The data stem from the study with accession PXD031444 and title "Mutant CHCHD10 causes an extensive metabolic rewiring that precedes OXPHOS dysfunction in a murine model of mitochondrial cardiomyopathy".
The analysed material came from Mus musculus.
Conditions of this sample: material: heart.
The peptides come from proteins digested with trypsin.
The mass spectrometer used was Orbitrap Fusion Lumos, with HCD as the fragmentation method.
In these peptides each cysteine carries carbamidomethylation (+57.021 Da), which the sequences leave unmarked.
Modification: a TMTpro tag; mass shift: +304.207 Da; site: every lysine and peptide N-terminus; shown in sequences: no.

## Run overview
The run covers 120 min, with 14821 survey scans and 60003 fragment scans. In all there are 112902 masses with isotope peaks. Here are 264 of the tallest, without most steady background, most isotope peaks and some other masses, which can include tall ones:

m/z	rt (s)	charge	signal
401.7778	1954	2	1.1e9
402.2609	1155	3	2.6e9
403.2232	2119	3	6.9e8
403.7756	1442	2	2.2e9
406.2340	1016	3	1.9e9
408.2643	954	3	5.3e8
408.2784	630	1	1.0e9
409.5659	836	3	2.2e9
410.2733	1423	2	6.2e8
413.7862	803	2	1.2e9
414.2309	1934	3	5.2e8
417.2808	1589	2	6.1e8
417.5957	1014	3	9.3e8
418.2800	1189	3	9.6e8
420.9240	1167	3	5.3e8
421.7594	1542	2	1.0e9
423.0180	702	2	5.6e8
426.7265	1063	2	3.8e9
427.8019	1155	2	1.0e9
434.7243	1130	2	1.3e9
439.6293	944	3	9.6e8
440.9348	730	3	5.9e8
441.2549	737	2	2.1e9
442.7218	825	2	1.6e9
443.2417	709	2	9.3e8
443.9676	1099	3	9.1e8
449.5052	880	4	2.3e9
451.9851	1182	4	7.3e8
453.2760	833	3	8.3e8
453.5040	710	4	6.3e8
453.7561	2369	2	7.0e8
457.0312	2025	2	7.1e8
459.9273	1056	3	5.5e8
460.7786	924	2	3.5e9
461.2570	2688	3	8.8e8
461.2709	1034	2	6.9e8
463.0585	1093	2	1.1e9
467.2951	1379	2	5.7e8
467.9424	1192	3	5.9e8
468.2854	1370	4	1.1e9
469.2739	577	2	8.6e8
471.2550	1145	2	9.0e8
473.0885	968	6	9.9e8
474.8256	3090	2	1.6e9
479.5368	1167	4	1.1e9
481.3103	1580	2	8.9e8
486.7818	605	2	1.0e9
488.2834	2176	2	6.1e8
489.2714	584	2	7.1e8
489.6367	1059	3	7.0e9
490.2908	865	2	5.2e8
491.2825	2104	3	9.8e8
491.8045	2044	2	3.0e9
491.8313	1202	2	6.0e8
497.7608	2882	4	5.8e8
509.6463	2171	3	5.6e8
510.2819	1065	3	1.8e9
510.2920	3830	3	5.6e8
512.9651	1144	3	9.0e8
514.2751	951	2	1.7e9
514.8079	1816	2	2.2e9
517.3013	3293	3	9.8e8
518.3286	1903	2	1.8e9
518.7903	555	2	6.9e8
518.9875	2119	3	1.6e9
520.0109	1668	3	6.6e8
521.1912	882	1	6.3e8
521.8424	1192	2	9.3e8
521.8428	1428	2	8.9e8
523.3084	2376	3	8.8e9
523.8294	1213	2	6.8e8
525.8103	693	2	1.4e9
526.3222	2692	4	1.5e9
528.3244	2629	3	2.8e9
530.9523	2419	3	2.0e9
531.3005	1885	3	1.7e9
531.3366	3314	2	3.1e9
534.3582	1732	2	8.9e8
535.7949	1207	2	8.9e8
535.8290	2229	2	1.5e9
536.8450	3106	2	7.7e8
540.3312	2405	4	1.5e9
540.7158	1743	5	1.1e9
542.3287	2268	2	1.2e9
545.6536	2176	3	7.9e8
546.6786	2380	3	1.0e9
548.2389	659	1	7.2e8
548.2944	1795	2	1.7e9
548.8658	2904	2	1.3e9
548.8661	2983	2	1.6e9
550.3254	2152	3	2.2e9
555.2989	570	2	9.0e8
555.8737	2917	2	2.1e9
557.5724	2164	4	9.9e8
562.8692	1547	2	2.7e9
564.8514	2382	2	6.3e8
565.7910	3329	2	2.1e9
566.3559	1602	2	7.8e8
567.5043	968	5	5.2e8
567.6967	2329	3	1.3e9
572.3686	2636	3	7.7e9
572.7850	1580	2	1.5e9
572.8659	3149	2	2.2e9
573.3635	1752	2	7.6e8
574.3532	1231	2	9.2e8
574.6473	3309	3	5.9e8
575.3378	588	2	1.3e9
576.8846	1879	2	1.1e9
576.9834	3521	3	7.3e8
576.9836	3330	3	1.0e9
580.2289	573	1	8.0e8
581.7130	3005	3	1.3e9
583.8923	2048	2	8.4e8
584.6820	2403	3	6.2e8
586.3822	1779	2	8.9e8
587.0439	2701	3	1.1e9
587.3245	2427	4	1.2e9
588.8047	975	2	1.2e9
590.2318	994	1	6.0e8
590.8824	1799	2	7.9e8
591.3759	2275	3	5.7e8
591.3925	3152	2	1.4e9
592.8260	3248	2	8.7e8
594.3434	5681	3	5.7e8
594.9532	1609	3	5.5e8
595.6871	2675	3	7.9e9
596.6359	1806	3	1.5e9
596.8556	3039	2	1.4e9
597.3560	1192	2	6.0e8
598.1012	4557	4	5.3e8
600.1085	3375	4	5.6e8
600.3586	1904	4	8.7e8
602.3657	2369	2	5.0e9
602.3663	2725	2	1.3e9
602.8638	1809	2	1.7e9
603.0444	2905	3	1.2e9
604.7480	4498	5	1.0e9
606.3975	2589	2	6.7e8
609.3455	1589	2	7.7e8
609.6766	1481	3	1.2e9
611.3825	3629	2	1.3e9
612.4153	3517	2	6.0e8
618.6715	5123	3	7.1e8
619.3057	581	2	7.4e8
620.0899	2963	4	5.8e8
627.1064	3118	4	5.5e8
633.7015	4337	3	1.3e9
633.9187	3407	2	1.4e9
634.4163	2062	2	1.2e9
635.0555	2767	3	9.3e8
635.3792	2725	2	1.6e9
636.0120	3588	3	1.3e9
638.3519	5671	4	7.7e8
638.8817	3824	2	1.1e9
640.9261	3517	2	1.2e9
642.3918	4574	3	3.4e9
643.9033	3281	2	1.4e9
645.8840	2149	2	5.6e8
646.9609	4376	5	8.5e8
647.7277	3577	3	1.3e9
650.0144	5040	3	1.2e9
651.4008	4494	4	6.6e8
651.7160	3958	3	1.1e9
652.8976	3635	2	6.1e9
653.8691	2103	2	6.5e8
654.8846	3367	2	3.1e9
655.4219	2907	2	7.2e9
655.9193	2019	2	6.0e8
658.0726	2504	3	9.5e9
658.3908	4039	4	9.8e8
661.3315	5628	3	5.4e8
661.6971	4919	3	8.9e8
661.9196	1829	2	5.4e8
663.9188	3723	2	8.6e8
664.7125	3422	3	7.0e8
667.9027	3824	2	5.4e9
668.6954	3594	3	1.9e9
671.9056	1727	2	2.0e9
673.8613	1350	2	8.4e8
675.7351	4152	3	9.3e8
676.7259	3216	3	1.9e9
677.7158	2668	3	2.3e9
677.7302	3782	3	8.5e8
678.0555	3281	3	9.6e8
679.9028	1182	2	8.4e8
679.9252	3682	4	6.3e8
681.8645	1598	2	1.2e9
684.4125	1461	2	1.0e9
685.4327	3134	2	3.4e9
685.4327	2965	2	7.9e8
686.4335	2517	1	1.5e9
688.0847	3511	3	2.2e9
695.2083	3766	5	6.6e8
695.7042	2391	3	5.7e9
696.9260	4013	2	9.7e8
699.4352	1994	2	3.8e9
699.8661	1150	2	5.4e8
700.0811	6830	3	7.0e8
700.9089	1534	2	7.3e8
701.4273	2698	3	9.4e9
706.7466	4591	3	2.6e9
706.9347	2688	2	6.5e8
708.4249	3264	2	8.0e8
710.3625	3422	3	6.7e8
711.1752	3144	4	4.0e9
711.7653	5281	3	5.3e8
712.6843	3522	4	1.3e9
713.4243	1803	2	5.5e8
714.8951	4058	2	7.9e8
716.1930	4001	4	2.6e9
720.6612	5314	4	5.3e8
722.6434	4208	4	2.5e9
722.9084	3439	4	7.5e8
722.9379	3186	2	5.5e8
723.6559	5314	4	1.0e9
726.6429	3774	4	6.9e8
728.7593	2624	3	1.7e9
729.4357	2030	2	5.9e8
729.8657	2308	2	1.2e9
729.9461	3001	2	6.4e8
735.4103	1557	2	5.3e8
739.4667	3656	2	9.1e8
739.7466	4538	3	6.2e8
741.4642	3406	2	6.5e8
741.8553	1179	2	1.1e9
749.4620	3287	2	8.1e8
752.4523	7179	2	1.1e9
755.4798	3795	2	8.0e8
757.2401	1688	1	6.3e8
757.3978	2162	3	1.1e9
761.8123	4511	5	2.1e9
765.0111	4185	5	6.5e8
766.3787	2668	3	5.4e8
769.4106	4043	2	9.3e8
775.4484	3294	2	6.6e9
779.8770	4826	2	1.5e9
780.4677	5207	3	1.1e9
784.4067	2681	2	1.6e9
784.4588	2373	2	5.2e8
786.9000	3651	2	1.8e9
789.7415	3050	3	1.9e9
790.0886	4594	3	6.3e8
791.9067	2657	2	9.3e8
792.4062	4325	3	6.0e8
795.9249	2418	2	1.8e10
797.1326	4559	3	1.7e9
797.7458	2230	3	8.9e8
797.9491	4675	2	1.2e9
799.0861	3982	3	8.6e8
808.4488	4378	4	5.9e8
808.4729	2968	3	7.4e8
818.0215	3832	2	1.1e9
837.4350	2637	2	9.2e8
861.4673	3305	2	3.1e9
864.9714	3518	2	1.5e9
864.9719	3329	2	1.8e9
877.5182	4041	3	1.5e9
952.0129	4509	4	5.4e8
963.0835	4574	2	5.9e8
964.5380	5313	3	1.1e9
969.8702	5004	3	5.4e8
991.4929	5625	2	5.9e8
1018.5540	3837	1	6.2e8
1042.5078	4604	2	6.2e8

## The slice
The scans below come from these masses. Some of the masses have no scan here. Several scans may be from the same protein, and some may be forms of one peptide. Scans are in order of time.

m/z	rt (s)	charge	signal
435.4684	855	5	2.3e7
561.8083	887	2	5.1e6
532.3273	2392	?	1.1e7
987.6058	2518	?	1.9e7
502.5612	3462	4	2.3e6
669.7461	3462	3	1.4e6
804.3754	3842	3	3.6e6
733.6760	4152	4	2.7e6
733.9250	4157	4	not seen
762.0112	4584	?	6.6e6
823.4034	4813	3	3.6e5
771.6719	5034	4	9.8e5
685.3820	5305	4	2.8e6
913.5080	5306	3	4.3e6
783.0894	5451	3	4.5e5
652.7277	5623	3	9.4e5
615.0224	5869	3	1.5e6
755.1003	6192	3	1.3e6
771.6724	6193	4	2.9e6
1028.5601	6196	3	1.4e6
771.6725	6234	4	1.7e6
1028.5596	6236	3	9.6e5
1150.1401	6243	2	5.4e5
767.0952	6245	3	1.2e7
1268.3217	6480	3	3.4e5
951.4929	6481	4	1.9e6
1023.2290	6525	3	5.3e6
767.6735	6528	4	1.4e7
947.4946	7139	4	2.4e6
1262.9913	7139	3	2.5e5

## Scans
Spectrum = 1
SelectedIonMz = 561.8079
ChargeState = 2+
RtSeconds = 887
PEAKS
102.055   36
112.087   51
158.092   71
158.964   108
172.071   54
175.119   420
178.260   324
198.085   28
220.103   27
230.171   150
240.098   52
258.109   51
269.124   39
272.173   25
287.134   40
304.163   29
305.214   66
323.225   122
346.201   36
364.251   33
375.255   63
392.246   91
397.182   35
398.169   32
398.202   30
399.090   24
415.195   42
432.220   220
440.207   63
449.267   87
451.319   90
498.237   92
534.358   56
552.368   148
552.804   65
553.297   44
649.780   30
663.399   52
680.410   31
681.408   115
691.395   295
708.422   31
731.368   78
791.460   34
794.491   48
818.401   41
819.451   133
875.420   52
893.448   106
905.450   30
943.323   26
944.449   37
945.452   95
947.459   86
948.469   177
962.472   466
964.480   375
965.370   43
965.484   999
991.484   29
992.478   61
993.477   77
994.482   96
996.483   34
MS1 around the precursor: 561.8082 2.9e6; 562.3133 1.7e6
Sequences that fit: {"SGLEQER": "95%"}
Interpreted peaks:
immonium E: 102.06
immonium R-NH3: 112.09
y(1)-NH3: 158.09
y(1): 175.12
y(2)-NH3: 287.13
y(2): 304.16
tag ion: 305.21
a(1): 364.25
b(1): 392.25
y(3)-NH3: 415.20
y(3): 432.22
b(2): 449.27
a(3): 534.36
parent-H2O++: 552.80
parent-NH3++: 553.30
a(4): 663.40
b(4): 691.40
y(6): 731.37
a(5): 791.46
b(5): 819.45

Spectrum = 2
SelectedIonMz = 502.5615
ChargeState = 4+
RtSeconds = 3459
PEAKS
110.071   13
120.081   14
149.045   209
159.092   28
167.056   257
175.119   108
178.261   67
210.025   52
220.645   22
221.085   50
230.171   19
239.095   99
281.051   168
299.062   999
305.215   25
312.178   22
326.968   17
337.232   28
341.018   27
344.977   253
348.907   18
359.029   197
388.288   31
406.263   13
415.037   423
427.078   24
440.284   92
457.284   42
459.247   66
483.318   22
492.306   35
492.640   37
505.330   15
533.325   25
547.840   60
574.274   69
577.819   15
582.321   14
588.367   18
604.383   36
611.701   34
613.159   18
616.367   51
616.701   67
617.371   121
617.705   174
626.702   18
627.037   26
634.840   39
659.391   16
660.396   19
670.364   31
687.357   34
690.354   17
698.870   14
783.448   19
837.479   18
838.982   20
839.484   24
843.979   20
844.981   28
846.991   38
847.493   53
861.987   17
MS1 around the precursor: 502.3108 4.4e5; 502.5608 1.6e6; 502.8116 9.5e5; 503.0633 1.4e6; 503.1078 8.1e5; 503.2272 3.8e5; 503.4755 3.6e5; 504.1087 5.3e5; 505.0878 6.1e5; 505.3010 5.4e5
Sequences that fit: {"IDKELINRIER": "90%"}
Interpreted peaks:
y(1): 175.12
tag ion: 305.22
y(7)++: 457.28
b(3)++: 483.32
y(9)+++: 492.31
y(9)+++ 13C: 492.64
a(2): 505.33
b(2): 533.33
b(4)++: 547.84
b(5)++: 604.38
y(5)-NH3: 670.36
y(6)-NH3: 783.45

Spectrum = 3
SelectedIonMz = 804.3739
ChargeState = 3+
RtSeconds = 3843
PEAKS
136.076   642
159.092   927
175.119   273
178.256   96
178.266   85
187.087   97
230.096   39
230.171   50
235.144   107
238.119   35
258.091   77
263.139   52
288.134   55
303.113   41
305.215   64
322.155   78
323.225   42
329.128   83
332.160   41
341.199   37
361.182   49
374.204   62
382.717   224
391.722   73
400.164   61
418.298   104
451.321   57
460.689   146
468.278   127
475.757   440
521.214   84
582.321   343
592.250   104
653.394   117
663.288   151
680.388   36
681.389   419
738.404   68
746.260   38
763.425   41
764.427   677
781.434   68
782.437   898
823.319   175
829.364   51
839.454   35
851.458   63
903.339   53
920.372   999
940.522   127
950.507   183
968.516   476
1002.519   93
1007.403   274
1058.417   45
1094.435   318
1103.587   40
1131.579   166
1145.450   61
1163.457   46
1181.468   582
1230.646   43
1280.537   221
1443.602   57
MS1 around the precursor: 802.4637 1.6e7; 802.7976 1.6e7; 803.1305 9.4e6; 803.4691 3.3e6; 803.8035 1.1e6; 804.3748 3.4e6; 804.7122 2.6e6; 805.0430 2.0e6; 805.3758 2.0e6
Sequences that fit: {"YNVTWYVSSSPCAACADR": "99%"}
Interpreted peaks:
immonium Y: 136.08
immonium W: 159.09
y(1): 175.12
PC-CO internal: 230.10
YV-CO internal: 235.14
PC internal: 258.09
YV internal: 263.14
TW internal: 288.13
CAA internal: 303.11
tag ion: 305.22
PCA internal: 329.13
y(3): 361.18
PCAA internal: 400.16
y(8)++: 460.69
b(1): 468.28
y(4): 521.21
b(2): 582.32
y(5): 592.25
a(3): 653.39
y(6): 663.29
b(3): 681.39
b(4)-H2O: 764.43
b(4): 782.44
y(7): 823.32
y(8)-NH3: 903.34
y(8): 920.37
a(5): 940.52
b(5)-H2O: 950.51
b(5): 968.52
y(9): 1007.40
y(10): 1094.44
a(6): 1103.59
b(6): 1131.58
y(11)-H2O: 1163.46
y(11): 1181.47
b(7): 1230.65
y(12): 1280.54
y(13): 1443.60

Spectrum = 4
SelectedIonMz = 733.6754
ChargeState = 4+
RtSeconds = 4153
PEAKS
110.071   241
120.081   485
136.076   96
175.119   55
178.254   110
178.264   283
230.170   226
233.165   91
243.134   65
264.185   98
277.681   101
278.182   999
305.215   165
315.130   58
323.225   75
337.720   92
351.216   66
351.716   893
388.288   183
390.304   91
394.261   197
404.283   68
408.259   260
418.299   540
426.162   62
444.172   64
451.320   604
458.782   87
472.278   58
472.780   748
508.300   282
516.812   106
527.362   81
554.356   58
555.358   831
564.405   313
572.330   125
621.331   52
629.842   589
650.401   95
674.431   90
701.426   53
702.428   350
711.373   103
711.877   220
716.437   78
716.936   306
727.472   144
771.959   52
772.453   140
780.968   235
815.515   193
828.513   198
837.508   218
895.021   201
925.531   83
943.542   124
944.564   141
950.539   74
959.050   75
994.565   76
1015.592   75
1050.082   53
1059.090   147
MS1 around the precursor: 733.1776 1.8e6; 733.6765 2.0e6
Sequences that fit: {"IHFIEAQDLQGKDTYLK": "99%"}
Interpreted peaks:
immonium H: 110.07
immonium F: 120.08
immonium Y: 136.08
IE internal: 243.13
b(2)++: 278.18
tag ion: 305.22
AQD internal: 315.13
b(3)++: 351.72
a(1): 390.30
b(4)++: 408.26
b(1): 418.30
EAQD internal: 444.17
y(1): 451.32
y(5)++: 472.28
b(5)++: 472.78
b(6)++: 508.30
a(2): 527.36
b(2): 555.36
y(2): 564.41
b(7)++: 572.33
b(8)-NH3++: 621.33
b(8)++: 629.84
a(3): 674.43
b(3): 702.43
y(7)++: 716.94
y(3): 727.47
y(8)-H2O++: 771.96
y(8)-NH3++: 772.45
y(8)++: 780.97
b(4): 815.52
y(4): 828.51
y(9)++: 837.51
y(10)++: 895.02
y(5)-H2O: 925.53
y(5): 943.54
y(11)-NH3++: 950.54
y(11)++: 959.05
y(12)++: 994.57
b(6): 1015.59
y(13)-H2O++: 1050.08
y(13)++: 1059.09

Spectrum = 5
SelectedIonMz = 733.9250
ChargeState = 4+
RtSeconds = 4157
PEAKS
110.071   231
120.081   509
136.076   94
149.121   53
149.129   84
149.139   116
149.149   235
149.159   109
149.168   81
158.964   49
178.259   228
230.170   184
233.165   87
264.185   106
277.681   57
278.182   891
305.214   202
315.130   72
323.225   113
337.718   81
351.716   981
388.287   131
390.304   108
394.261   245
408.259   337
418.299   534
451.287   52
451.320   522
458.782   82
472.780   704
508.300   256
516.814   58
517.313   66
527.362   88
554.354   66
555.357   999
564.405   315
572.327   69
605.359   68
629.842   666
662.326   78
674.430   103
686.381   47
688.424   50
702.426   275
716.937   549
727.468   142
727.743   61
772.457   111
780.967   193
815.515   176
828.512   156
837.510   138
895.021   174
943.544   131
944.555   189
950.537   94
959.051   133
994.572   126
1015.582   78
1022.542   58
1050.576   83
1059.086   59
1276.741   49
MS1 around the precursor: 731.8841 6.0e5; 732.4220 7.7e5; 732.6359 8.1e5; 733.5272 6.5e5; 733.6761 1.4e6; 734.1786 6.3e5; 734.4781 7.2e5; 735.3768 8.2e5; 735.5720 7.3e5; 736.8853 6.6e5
Sequences that fit: {"IHFIEAQDLQGKDTYLK isolated at M+1": "99%"}
Interpreted peaks:
immonium H: 110.07
immonium F: 120.08
immonium Y: 136.08
b(2)++: 278.18
tag ion: 305.21
AQD internal: 315.13
b(3)++: 351.72
a(1): 390.30
b(4)++: 408.26
b(1): 418.30
y(1): 451.32
b(5)++: 472.78
b(6)++: 508.30
a(2): 527.36
b(2): 555.36
y(2): 564.41
b(7)++: 572.33
GKD internal: 605.36
b(8)++: 629.84
a(3): 674.43
b(9)++: 686.38
y(6)++: 688.42
b(3): 702.43
y(7)++: 716.94
y(3): 727.47
y(8)-NH3++: 772.46
y(8)++: 780.97
b(4): 815.52
y(4): 828.51
y(9)++: 837.51
y(10)++: 895.02
y(5): 943.54
b(5): 944.56
y(11)-NH3++: 950.54
y(11)++: 959.05
y(12)++: 994.57
b(6): 1015.58
y(13)-NH3++: 1050.58
y(13)++: 1059.09

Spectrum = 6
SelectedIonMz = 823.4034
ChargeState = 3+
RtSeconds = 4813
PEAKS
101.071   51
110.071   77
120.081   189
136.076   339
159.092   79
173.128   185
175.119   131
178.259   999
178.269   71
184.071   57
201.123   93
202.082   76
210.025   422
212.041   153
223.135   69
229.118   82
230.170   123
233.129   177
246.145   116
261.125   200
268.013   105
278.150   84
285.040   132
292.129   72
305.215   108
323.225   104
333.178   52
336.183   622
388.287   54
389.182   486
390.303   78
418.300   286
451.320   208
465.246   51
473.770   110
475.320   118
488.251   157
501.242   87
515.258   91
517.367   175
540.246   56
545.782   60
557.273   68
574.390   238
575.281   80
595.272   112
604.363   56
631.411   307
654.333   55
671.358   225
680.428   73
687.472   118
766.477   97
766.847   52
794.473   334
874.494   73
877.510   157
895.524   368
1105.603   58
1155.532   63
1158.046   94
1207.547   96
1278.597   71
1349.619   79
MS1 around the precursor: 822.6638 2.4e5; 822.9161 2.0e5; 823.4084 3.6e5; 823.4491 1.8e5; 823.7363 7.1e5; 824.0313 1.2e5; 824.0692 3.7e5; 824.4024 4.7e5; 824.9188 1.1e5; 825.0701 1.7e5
Sequences that fit: {"GLVIFCWGDDTNDPENRR": "80%"}
Interpreted peaks:
immonium F: 120.08
immonium W: 159.09
y(1): 175.12
y(3)++: 223.14
tag ion: 305.22
y(5)++: 336.18
b(2): 475.32
y(8)++: 501.24
y(4)-NH3: 557.27
b(3): 574.39
y(5)-NH3: 654.33
y(5): 671.36
b(4): 687.47

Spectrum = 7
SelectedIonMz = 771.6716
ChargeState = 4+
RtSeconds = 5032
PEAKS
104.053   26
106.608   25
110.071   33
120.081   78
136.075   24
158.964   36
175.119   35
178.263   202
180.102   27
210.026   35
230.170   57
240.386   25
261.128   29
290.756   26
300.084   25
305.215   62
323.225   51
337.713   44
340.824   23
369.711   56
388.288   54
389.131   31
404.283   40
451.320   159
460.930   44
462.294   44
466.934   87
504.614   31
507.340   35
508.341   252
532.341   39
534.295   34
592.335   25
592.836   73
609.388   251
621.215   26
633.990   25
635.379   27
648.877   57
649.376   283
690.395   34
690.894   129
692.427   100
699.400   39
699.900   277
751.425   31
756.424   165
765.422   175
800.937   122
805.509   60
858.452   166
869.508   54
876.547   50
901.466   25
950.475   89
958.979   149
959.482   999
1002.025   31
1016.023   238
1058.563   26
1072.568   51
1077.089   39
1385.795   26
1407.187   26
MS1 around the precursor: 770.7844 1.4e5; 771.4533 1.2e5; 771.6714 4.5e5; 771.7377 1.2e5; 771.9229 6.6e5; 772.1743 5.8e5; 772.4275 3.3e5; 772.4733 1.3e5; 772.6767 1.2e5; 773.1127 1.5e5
Sequences that fit: {"KADCTITMADSDLLALM[+15.9949]TGK": "99%"}
Interpreted peaks:
immonium M: 104.05
LM[+15.9949] internal: 261.13
tag ion: 305.22
y(4)-H2O++: 369.71
ADSD internal: 389.13
y(1): 451.32
b(3)++: 462.29
y(2): 508.34
b(5)++: 592.84
y(3): 609.39
b(6)++: 649.38
b(7)-H2O++: 690.89
y(4)-CH4SO: 692.43
b(7)++: 699.90
y(4): 756.42
b(8)++: 765.42
b(9)++: 800.94
y(5)-CH4SO: 805.51
b(10)++: 858.45
y(5): 869.51
y(6)-CH4SO: 876.55
b(12)-H2O++: 950.48
b(12)++: 959.48
b(13)++: 1016.02
b(14)++: 1072.57

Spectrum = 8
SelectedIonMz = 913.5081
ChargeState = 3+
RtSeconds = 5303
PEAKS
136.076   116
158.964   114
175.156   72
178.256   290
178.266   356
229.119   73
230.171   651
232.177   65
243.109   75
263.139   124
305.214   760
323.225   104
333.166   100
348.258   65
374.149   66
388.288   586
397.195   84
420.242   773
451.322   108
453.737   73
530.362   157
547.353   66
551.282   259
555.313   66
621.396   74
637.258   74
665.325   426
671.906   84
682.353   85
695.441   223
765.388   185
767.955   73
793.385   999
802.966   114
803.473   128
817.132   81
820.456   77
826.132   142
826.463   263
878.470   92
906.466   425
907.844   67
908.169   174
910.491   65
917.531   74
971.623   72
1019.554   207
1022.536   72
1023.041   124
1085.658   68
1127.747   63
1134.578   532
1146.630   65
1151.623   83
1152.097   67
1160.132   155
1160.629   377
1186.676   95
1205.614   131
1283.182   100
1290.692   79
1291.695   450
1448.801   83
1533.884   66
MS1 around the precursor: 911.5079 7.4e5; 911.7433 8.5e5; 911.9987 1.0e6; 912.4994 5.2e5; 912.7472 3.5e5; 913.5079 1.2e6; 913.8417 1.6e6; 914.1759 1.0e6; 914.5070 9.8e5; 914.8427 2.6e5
Sequences that fit: {"DMNQILDAYENKKPF": "99%"}
Interpreted peaks:
immonium Y: 136.08
LD internal: 229.12
NQ internal: 243.11
y(2): 263.14
tag ion: 305.21
MNQ internal: 374.15
b(1): 420.24
KP internal: 530.36
NK internal: 547.35
b(2): 551.28
y(5)++: 621.40
b(3): 665.33
y(3): 695.44
a(4): 765.39
b(4): 793.39
y(8)++: 802.97
y(8)++ 13C: 803.47
a(5): 878.47
b(5): 906.47
b(6): 1019.55
b(12)++: 1022.54
b(12)++ 13C: 1023.04
y(4): 1127.75
b(7): 1134.58
y(14)-NH3++: 1151.62
y(14)++: 1160.13
y(14)++ 13C: 1160.63
b(8): 1205.61
y(7): 1533.88

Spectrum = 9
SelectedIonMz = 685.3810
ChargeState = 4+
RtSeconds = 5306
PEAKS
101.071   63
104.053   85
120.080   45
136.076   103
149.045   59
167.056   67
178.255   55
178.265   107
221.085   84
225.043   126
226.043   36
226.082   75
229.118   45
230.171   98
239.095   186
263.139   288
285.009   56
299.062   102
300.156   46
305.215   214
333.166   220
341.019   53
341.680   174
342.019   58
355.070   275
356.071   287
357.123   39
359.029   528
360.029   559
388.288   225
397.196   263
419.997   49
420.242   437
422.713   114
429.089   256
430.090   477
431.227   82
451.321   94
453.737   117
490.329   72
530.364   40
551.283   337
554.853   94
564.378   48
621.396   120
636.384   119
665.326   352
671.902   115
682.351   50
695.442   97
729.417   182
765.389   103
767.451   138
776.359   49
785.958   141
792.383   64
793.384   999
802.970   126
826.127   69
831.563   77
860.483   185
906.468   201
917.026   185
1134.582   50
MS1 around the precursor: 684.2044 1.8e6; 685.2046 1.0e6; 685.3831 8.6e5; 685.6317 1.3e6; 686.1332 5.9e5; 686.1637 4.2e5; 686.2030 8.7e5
The same neutral mass as scan 8, at another charge and at about the same time. The peaks in common include scan 8's b(3), b(4), b(5), b(7), y(2), y(3), y(5)++ and y(8)++.
Sequences that fit: {"DMNQILDAYENKKPF": "99%"}
Interpreted peaks:
immonium Q: 101.07
immonium M: 104.05
immonium F: 120.08
immonium Y: 136.08
y(2): 263.14
LDA internal: 300.16
tag ion: 305.22
b(1): 420.24
b(2): 551.28
y(4)++: 564.38
y(5)++: 621.40
b(3): 665.33
y(3): 695.44
a(4): 765.39
y(7)++: 767.45
b(4)-NH3: 776.36
b(4): 793.38
y(8)++: 802.97
b(13)+++: 826.13
y(9)++: 860.48
b(5): 906.47
y(10)++: 917.03
b(7): 1134.58

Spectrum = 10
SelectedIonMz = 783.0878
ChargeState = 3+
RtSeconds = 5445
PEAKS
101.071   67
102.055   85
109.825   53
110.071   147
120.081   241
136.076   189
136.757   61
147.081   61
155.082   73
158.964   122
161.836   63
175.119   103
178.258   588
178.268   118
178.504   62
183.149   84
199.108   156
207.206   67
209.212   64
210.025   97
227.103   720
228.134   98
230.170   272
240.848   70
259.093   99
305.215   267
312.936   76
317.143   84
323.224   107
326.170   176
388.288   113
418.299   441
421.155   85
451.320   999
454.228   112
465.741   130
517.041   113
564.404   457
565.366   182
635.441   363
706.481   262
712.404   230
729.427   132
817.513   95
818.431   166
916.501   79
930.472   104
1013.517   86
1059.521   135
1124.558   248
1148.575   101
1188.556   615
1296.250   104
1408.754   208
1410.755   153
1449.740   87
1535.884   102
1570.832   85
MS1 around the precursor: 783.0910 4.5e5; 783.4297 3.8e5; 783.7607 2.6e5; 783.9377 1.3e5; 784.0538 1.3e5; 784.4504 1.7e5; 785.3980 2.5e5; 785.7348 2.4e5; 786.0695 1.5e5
Sequences that fit: {"LFM[+15.9949]W[+31.9898]EEPEVQAALK": "90%"}
Interpreted peaks:
immonium Q: 101.07
immonium E: 102.06
immonium F: 120.08
EP-CO internal: 199.11
EP internal: 227.10
VQ internal: 228.13
EE internal: 259.09
tag ion: 305.22
PEV internal: 326.17
b(1): 418.30
y(1): 451.32
PEVQ internal: 454.23
y(2): 564.40
b(2): 565.37
y(3): 635.44
y(4): 706.48
b(3): 712.40
y(5)-NH3: 817.51
y(11)++: 818.43
b(4): 930.47
b(5): 1059.52
b(6)-CH4SO: 1124.56
b(6): 1188.56

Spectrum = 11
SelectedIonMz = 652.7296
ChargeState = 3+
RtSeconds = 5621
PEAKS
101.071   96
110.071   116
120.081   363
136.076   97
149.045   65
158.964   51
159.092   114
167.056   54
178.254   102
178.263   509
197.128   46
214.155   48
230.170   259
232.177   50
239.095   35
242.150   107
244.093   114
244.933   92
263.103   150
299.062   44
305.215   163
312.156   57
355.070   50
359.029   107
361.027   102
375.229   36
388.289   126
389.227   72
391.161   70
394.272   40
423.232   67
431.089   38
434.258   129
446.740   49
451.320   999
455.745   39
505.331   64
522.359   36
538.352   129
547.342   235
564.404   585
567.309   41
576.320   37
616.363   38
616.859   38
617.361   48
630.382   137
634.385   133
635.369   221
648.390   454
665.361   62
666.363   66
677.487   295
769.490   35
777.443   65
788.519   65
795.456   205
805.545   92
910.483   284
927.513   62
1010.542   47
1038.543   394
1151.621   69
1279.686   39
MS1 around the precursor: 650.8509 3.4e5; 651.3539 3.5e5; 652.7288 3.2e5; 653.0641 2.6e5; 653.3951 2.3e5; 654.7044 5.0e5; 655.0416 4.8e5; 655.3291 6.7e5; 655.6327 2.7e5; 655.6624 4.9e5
Sequences that fit: {"ELTFDQLQLLK": "99%"}
Interpreted peaks:
immonium Q: 101.07
immonium F: 120.08
QL-CO internal: 214.16
QL internal: 242.15
DQ internal: 244.09
FD internal: 263.10
tag ion: 305.22
FDQ internal: 391.16
b(1): 434.26
y(1): 451.32
b(2): 547.34
y(2): 564.40
b(3)-H2O: 630.38
b(3): 648.39
y(3): 677.49
b(4)-H2O: 777.44
y(4)-NH3: 788.52
b(4): 795.46
y(4): 805.55
b(5): 910.48
a(6): 1010.54
b(6): 1038.54
b(7): 1151.62
b(8): 1279.69

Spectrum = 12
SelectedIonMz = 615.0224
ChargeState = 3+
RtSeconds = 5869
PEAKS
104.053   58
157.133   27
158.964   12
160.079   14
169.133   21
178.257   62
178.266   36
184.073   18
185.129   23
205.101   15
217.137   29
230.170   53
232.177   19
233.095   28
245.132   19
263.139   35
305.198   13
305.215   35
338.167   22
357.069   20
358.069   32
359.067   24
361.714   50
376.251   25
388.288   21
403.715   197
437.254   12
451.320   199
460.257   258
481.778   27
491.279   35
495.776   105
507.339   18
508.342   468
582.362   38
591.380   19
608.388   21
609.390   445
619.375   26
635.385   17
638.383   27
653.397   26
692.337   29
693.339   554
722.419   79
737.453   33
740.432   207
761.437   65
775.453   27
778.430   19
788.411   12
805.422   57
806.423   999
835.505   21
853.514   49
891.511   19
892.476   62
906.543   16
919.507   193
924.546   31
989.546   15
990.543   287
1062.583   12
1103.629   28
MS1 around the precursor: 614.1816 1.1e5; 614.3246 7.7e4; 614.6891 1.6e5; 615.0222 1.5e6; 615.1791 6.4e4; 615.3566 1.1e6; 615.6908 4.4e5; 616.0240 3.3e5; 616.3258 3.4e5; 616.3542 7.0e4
Against scan 7, the neutral mass is about 1240.61 Da lighter. Recurring here: that scan's y(1), y(2) and y(3).
Sequences that fit: {"ADSDLLALMTGK": "99%"}
Interpreted peaks:
immonium M: 104.05
LA-CO internal: 157.13
LA internal: 185.13
MT-CO internal: 205.10
LM-CO internal: 217.14
MT internal: 233.10
LM internal: 245.13
y(3)++: 305.20
tag ion: 305.22
y(4)-H2O++: 361.71
b(1): 376.25
y(1): 451.32
b(2): 491.28
y(2): 508.34
y(3)-H2O: 591.38
y(3): 609.39
b(4): 693.34
y(4)-H2O: 722.42
y(4): 740.43
a(5): 778.43
b(5)-H2O: 788.41
b(5): 806.42
y(5)-H2O: 835.51
y(5): 853.51
a(6): 891.51
y(6)-H2O: 906.54
b(6): 919.51
y(6): 924.55
b(7): 990.54
b(8): 1103.63

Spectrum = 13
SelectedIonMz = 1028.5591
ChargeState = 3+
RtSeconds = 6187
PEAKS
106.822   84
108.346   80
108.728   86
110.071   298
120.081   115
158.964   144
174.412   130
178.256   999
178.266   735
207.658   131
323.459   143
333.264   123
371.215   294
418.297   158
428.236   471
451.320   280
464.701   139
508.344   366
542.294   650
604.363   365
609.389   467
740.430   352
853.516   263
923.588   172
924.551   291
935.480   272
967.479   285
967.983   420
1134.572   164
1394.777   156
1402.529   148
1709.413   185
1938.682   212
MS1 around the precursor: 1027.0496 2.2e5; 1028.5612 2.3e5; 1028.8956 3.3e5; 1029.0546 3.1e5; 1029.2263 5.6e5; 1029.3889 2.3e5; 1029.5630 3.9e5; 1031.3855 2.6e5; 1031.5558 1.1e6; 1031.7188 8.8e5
The same neutral mass as scan 7, at another charge, but 19 min later. A modification may sit on another residue here, which would move the fragments between the two sites. The peaks in common include scan 7's y(1), y(2) and y(3).
Sequences that fit: {"KADCTITM[+15.9949]ADSDLLALMTGK": "90%"}
Interpreted peaks:
y(1): 451.32
y(2): 508.34
y(3): 609.39
y(4): 740.43
y(5): 853.52
b(3): 923.59
y(6): 924.55
b(12)++: 967.48
b(12)++ 13C: 967.98

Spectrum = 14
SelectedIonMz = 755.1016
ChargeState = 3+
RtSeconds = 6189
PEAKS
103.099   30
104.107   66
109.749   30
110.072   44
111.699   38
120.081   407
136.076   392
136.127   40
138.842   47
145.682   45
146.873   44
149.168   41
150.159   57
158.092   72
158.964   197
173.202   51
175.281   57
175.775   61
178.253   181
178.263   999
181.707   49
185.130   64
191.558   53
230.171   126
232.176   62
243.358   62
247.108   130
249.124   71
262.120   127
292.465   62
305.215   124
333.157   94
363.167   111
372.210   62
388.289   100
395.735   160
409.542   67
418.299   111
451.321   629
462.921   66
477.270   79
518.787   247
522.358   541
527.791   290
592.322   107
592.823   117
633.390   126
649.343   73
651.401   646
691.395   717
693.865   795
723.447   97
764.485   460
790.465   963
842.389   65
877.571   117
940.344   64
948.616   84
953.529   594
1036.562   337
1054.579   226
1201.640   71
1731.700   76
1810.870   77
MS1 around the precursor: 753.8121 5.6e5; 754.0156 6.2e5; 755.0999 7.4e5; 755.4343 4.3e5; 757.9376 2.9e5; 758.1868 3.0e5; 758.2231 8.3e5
Sequences that fit: {"LSADVYTFNALIEAK": "99%"}
Interpreted peaks:
immonium F: 120.08
immonium Y: 136.08
AL internal: 185.13
TF internal: 249.12
FN internal: 262.12
tag ion: 305.22
FNA internal: 333.16
TFN internal: 363.17
b(1): 418.30
y(1): 451.32
y(2): 522.36
y(3)-H2O: 633.39
y(3): 651.40
b(4): 691.40
y(4): 764.49
b(5): 790.47
y(5): 877.57
y(6): 948.62
b(6): 953.53
b(7)-H2O: 1036.56
b(7): 1054.58
b(8): 1201.64

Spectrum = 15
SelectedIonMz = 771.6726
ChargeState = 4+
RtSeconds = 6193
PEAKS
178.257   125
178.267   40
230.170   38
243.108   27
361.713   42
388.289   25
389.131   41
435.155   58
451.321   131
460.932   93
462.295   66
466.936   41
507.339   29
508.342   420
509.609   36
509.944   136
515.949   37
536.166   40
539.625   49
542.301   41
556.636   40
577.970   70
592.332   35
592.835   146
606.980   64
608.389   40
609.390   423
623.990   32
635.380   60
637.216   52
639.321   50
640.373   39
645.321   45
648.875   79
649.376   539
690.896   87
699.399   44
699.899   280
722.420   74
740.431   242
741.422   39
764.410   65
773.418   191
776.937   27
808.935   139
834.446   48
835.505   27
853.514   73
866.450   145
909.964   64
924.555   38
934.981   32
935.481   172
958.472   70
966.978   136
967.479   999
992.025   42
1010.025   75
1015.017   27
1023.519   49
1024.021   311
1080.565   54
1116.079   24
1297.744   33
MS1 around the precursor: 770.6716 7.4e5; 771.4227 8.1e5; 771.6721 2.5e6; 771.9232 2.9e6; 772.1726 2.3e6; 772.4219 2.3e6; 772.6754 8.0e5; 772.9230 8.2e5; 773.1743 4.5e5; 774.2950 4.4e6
Same precursor as scan 7, but 19 min later. A modification may sit on another residue here, which would move the fragments between the two sites. Shared peaks include scan 7's b(3)++, b(5)++, b(6)++, b(7)++, y(1), y(2) and y(3).
Sequences that fit: {"KADCTITM[+15.9949]ADSDLLALMTGK": "99%"}
Interpreted peaks:
y(4)-H2O++: 361.71
ADSD internal: 389.13
TM[+15.9949]AD internal: 435.16
y(1): 451.32
b(3)++: 462.30
y(2): 508.34
b(5)++: 592.84
y(3): 609.39
b(6)-H2O++: 640.37
b(6)++: 649.38
b(7)-H2O++: 690.90
b(7)++: 699.90
y(4)-H2O: 722.42
y(4): 740.43
b(8)-H2O++: 764.41
b(8)++: 773.42
b(9)++: 808.94
y(13)-H2O++: 834.45
y(5)-H2O: 835.51
y(5): 853.51
b(10)++: 866.45
b(11)++: 909.96
y(6): 924.56
b(12)-H2O++: 958.47
b(12)++: 967.48
y(16)-H2O++: 992.03
b(13)-H2O++: 1015.02
b(13)++: 1024.02
b(14)++: 1080.57
b(15)++: 1116.08
b(6): 1297.74

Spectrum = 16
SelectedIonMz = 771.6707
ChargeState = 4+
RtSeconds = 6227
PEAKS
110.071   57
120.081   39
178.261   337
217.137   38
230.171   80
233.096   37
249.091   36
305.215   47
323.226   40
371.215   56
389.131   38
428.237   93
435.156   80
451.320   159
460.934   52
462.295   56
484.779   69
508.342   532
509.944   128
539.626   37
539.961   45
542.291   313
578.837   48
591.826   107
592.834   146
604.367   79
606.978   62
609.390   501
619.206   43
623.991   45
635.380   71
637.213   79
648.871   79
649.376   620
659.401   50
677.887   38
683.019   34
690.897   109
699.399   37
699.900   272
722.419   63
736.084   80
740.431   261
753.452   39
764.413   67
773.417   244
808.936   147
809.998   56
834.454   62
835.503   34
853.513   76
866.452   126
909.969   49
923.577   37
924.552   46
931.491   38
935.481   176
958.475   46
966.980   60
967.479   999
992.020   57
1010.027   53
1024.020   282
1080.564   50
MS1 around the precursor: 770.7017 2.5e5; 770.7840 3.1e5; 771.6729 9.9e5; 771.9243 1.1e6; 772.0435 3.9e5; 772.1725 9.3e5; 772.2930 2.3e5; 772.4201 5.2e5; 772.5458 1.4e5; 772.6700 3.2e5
Same neutral mass as scan 13, at another charge. Recurring here: that scan's b(3), b(12)++, y(1), y(2), y(3), y(4), y(5) and y(6).
Sequences that fit: {"KADCTITM[+15.9949]ADSDLLALMTGK": "99%"}
Interpreted peaks:
MT internal: 233.10
TM[+15.9949] internal: 249.09
tag ion: 305.22
ADSD internal: 389.13
TM[+15.9949]AD internal: 435.16
y(1): 451.32
b(3)++: 462.30
y(2): 508.34
b(5)++: 592.83
y(3): 609.39
b(6)++: 649.38
b(7)-H2O++: 690.90
b(7)++: 699.90
y(4)-H2O: 722.42
y(4): 740.43
b(8)-H2O++: 764.41
b(8)++: 773.42
b(9)++: 808.94
y(5)-H2O: 835.50
y(5): 853.51
b(10)++: 866.45
b(11)++: 909.97
b(3): 923.58
y(6): 924.55
b(12)-H2O++: 958.48
b(12)++: 967.48
y(16)-H2O++: 992.02
b(13)++: 1024.02
b(14)++: 1080.56

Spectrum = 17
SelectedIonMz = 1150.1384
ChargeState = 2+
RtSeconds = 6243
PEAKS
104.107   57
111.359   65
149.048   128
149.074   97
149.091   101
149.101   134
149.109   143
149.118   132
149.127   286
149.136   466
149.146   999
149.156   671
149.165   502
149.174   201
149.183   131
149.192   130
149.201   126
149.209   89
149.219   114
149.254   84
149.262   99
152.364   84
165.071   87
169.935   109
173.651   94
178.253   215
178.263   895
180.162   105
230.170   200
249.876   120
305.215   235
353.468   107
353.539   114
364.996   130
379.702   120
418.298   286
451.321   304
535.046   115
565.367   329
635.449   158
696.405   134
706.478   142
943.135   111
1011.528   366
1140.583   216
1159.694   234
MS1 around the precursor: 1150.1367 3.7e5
Relative to scan 10, this peptide measures about 47.98 Da lighter. Shared peaks include that scan's b(1), b(2), y(1), y(3) and y(4). Moved by the same mass: scan 10's b(5) to 1011.53, b(6) to 1140.58.
Sequences that fit: {"LFMWEEPEVQAALK": "99%"}
Interpreted peaks:
tag ion: 305.22
b(1): 418.30
y(1): 451.32
b(2): 565.37
y(3): 635.45
b(3): 696.41
y(4): 706.48
b(5): 1011.53
b(6): 1140.58
y(8): 1159.69

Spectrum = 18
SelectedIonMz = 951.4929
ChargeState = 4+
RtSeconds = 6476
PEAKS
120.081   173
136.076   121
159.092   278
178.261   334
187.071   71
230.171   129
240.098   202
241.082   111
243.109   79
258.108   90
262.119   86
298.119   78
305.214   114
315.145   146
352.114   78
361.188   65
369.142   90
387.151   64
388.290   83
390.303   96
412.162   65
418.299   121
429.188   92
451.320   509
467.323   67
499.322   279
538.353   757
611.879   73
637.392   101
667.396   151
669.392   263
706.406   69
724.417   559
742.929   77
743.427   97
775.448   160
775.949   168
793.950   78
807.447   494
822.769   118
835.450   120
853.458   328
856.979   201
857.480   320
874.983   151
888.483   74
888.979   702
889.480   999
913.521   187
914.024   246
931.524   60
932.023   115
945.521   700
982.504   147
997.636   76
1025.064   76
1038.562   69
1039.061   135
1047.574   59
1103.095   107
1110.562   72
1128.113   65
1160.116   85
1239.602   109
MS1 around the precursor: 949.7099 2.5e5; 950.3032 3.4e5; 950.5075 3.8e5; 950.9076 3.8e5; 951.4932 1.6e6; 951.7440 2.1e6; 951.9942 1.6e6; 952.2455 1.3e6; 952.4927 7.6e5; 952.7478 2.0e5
Sequences that fit: {"IM[+15.9949]KPQDFEYIWQNFVEQEEGESK": "99%"}
Interpreted peaks:
immonium F: 120.08
immonium Y: 136.08
immonium W: 159.09
EG internal: 187.07
EQ-H2O internal: 240.10
QN internal: 243.11
EQ internal: 258.11
NF internal: 262.12
tag ion: 305.21
WQ internal: 315.15
NFV internal: 361.19
EQE-H2O internal: 369.14
EQE internal: 387.15
a(1): 390.30
b(1): 418.30
WQN internal: 429.19
y(1): 451.32
b(3)++: 499.32
y(2): 538.35
b(5)++: 611.88
y(3): 667.40
b(6)++: 669.39
y(4)-H2O: 706.41
y(4): 724.42
b(7)++: 742.93
b(7)++ 13C: 743.43
b(8)++: 807.45
y(5)-H2O: 835.45
y(5): 853.46
b(9)++: 888.98
b(9)++ 13C: 889.48
b(10)++: 945.52
y(6): 982.50
b(3): 997.64
b(11)++: 1038.56
b(11)++ 13C: 1039.06
y(7): 1110.56
y(8): 1239.60

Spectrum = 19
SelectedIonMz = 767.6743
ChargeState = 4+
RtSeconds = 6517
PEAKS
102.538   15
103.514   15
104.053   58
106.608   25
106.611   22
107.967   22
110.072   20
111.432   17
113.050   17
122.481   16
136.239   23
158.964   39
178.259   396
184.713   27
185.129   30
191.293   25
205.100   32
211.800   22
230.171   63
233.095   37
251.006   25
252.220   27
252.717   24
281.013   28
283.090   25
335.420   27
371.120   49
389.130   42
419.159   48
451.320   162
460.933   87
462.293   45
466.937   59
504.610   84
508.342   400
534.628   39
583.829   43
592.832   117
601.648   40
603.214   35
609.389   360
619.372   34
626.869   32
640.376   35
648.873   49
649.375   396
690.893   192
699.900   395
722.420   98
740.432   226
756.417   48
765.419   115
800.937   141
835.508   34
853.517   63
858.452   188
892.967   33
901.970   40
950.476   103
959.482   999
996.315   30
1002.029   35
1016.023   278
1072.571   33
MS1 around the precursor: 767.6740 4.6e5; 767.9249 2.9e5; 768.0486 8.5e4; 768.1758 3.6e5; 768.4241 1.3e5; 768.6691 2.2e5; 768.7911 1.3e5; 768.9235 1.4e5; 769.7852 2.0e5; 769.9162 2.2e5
Against scan 16, the neutral mass is about 15.99 Da lighter. Recurring here: scan 16's b(5)++, b(6)++, b(7)++, y(1), y(2), y(3), y(4) and y(5). Moved by the same mass, divided by the ion's charge: that scan's b(8)++ to 765.42, b(9)++ to 800.94, b(10)++ to 858.45, b(11)++ to 901.97, b(12)++ to 959.48.
Sequences that fit: {"KADCTITMADSDLLALMTGK": "99%"}
Interpreted peaks:
immonium M: 104.05
LA internal: 185.13
TM-CO internal: 205.10
TM internal: 233.10
ADSD internal: 389.13
TMAD internal: 419.16
y(1): 451.32
b(3)++: 462.29
y(2): 508.34
b(5)-H2O++: 583.83
b(5)++: 592.83
y(3): 609.39
b(6)-H2O++: 640.38
b(6)++: 649.38
b(7)-H2O++: 690.89
b(7)++: 699.90
y(4)-H2O: 722.42
y(4): 740.43
b(8)-H2O++: 756.42
b(8)++: 765.42
b(9)++: 800.94
y(5)-H2O: 835.51
y(5): 853.52
b(10)++: 858.45
b(11)-H2O++: 892.97
b(11)++: 901.97
b(12)-H2O++: 950.48
b(12)++: 959.48
b(13)++: 1016.02
b(14)++: 1072.57

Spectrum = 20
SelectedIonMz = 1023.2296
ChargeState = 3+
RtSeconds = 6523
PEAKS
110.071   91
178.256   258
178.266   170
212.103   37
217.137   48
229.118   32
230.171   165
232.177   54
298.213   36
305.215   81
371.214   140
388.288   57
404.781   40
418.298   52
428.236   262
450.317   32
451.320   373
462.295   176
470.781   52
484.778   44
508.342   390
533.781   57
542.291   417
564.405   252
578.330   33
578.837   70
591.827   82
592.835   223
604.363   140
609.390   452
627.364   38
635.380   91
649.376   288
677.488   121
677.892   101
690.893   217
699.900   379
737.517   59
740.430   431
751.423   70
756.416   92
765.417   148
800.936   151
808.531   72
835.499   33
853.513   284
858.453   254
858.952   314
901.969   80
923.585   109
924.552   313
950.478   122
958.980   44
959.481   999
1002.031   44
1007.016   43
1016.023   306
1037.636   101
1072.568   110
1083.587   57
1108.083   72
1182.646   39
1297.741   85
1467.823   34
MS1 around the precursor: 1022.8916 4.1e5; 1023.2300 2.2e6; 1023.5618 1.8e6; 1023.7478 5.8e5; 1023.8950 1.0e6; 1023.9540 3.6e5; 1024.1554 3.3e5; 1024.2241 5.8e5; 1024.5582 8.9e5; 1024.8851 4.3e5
Same neutral mass as scan 19, at another charge and at about the same time. Shared peaks include scan 19's b(12)++, b(13)++, b(14)++, y(1), y(2), y(3), y(4) and y(5).
Sequences that fit: {"KADCTITMADSDLLALMTGK": "99%"}
Interpreted peaks:
DL internal: 229.12
LLA internal: 298.21
tag ion: 305.22
b(2)++: 404.78
y(1): 451.32
b(3)++: 462.30
y(2): 508.34
b(5)++: 592.84
y(3): 609.39
b(6)++: 649.38
b(7)-H2O++: 690.89
b(7)++: 699.90
b(1): 737.52
y(4): 740.43
b(8)-H2O++: 756.42
b(8)++: 765.42
b(9)++: 800.94
y(5)-H2O: 835.50
y(5): 853.51
b(10)++: 858.45
b(10)++ 13C: 858.95
b(11)++: 901.97
b(3): 923.59
y(6): 924.55
b(12)-H2O++: 950.48
b(12)++: 959.48
b(13)-H2O++: 1007.02
b(13)++: 1016.02
y(7): 1037.64
b(14)++: 1072.57
b(15)++: 1108.08
b(6): 1297.74

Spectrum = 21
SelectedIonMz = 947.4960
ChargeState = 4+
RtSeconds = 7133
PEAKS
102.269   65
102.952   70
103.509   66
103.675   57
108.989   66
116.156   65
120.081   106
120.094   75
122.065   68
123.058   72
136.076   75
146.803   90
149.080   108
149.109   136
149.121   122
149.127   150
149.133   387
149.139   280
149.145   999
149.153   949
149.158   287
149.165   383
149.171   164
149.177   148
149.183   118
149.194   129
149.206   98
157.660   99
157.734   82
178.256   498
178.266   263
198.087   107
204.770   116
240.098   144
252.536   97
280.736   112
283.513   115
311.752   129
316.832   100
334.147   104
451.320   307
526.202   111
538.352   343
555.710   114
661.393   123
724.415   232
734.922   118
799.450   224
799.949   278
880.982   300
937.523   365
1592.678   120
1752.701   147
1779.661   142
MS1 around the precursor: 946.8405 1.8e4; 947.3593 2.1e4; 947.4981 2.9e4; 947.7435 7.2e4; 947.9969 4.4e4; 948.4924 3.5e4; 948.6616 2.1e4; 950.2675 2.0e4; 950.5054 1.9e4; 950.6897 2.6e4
Against scan 18, this peptide measures about 15.99 Da lighter. Recurring here: scan 18's y(1), y(2) and y(4). Moved by the same mass, divided by the ion's charge: scan 18's b(6)++ to 661.39, b(7)++ to 734.92, b(8)++ to 799.45, b(9)++ to 880.98, b(10)++ to 937.52.
Sequences that fit: {"IMKPQDFEYIWQNFVEQEEGESK": "90%"}
Interpreted peaks:
immonium F: 120.08
immonium Y: 136.08
y(1): 451.32
y(2): 538.35
b(6)++: 661.39
y(4): 724.42
b(7)++: 734.92
b(8)++: 799.45
b(8)++ 13C: 799.95
b(9)++: 880.98
b(10)++: 937.52

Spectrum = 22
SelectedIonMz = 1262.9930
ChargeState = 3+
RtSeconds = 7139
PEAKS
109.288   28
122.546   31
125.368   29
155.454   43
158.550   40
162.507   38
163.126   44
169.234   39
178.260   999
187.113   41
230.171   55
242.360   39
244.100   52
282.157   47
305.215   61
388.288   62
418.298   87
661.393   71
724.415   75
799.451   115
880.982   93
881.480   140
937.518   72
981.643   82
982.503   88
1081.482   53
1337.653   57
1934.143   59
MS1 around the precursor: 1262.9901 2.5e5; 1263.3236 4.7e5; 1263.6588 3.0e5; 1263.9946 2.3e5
Same neutral mass as scan 21, at another charge and at about the same time. Recurring here: scan 21's b(6)++, b(8)++, b(9)++, b(10)++ and y(4).
Sequences that fit: {"IMKPQDFEYIWQNFVEQEEGESK": "90%"}
Interpreted peaks:
tag ion: 305.22
b(1): 418.30
b(6)++: 661.39
y(4): 724.42
b(8)++: 799.45
b(9)++: 880.98
b(9)++ 13C: 881.48
b(10)++: 937.52
b(3): 981.64
y(6): 982.50

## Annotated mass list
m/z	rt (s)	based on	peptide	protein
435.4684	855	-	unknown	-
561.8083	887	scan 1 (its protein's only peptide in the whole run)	SGLEQER	Ccdc9 (rests on one peptide)
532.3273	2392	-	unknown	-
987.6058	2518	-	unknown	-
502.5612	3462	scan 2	IDKELINRIER	Wars1
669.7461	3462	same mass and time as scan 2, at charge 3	IDKELINRIER	Wars1
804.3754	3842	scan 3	YNVTWYVSSSPCAACADR	Apobec2
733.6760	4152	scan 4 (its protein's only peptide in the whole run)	IHFIEAQDLQGKDTYLK	Esyt2 (rests on one peptide)
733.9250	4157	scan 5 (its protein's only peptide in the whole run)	IHFIEAQDLQGKDTYLK isolated at M+1	Esyt2 (rests on one peptide)
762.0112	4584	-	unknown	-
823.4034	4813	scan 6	GLVIFCWGDDTNDPENRR (uncertain)	Gpcpd1, if the peptide is right
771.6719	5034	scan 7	KADCTITMADSDLLALM[+15.9949]TGK	Scp2
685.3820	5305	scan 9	DMNQILDAYENKKPF	Wars1
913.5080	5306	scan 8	DMNQILDAYENKKPF	Wars1
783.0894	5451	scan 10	LFM[+15.9949]W[+31.9898]EEPEVQAALK	Apobec2
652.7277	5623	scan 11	ELTFDQLQLLK	Gpcpd1
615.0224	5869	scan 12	ADSDLLALMTGK	Scp2
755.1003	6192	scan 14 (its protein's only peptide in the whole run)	LSADVYTFNALIEAK	Ptcd3 (rests on one peptide)
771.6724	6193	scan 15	KADCTITM[+15.9949]ADSDLLALMTGK	Scp2
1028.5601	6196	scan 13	KADCTITM[+15.9949]ADSDLLALMTGK	Scp2
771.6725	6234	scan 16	KADCTITM[+15.9949]ADSDLLALMTGK	Scp2
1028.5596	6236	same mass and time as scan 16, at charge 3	KADCTITM[+15.9949]ADSDLLALMTGK	Scp2
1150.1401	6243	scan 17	LFMWEEPEVQAALK	Apobec2
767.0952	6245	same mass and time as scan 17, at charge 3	LFMWEEPEVQAALK	Apobec2
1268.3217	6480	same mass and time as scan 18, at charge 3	IM[+15.9949]KPQDFEYIWQNFVEQEEGESK	Apobec2
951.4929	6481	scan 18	IM[+15.9949]KPQDFEYIWQNFVEQEEGESK	Apobec2
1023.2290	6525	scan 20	KADCTITMADSDLLALMTGK	Scp2
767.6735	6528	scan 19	KADCTITMADSDLLALMTGK	Scp2
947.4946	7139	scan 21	IMKPQDFEYIWQNFVEQEEGESK	Apobec2
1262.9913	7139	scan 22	IMKPQDFEYIWQNFVEQEEGESK	Apobec2

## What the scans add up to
- Scans 2, 8 and 9: 2 peptides of Tryptophan--tRNA ligase, cytoplasmic (Wars1, P32921). These scans cover residues 116-126 and 146-160 of its 481 residues.
- Scans 3, 10, 17, 18, 21 and 22: 3 peptides of C->U-editing enzyme APOBEC-2 (Apobec2, Q9WV35). These scans cover residues 117-134, 154-167 and 178-200 of its 224 residues.
- Scans 7, 12, 13, 15, 16, 19 and 20: 2 peptides of Sterol carrier protein 2 (Scp2, P32020). These scans cover residues 492-511 of its 547 residues.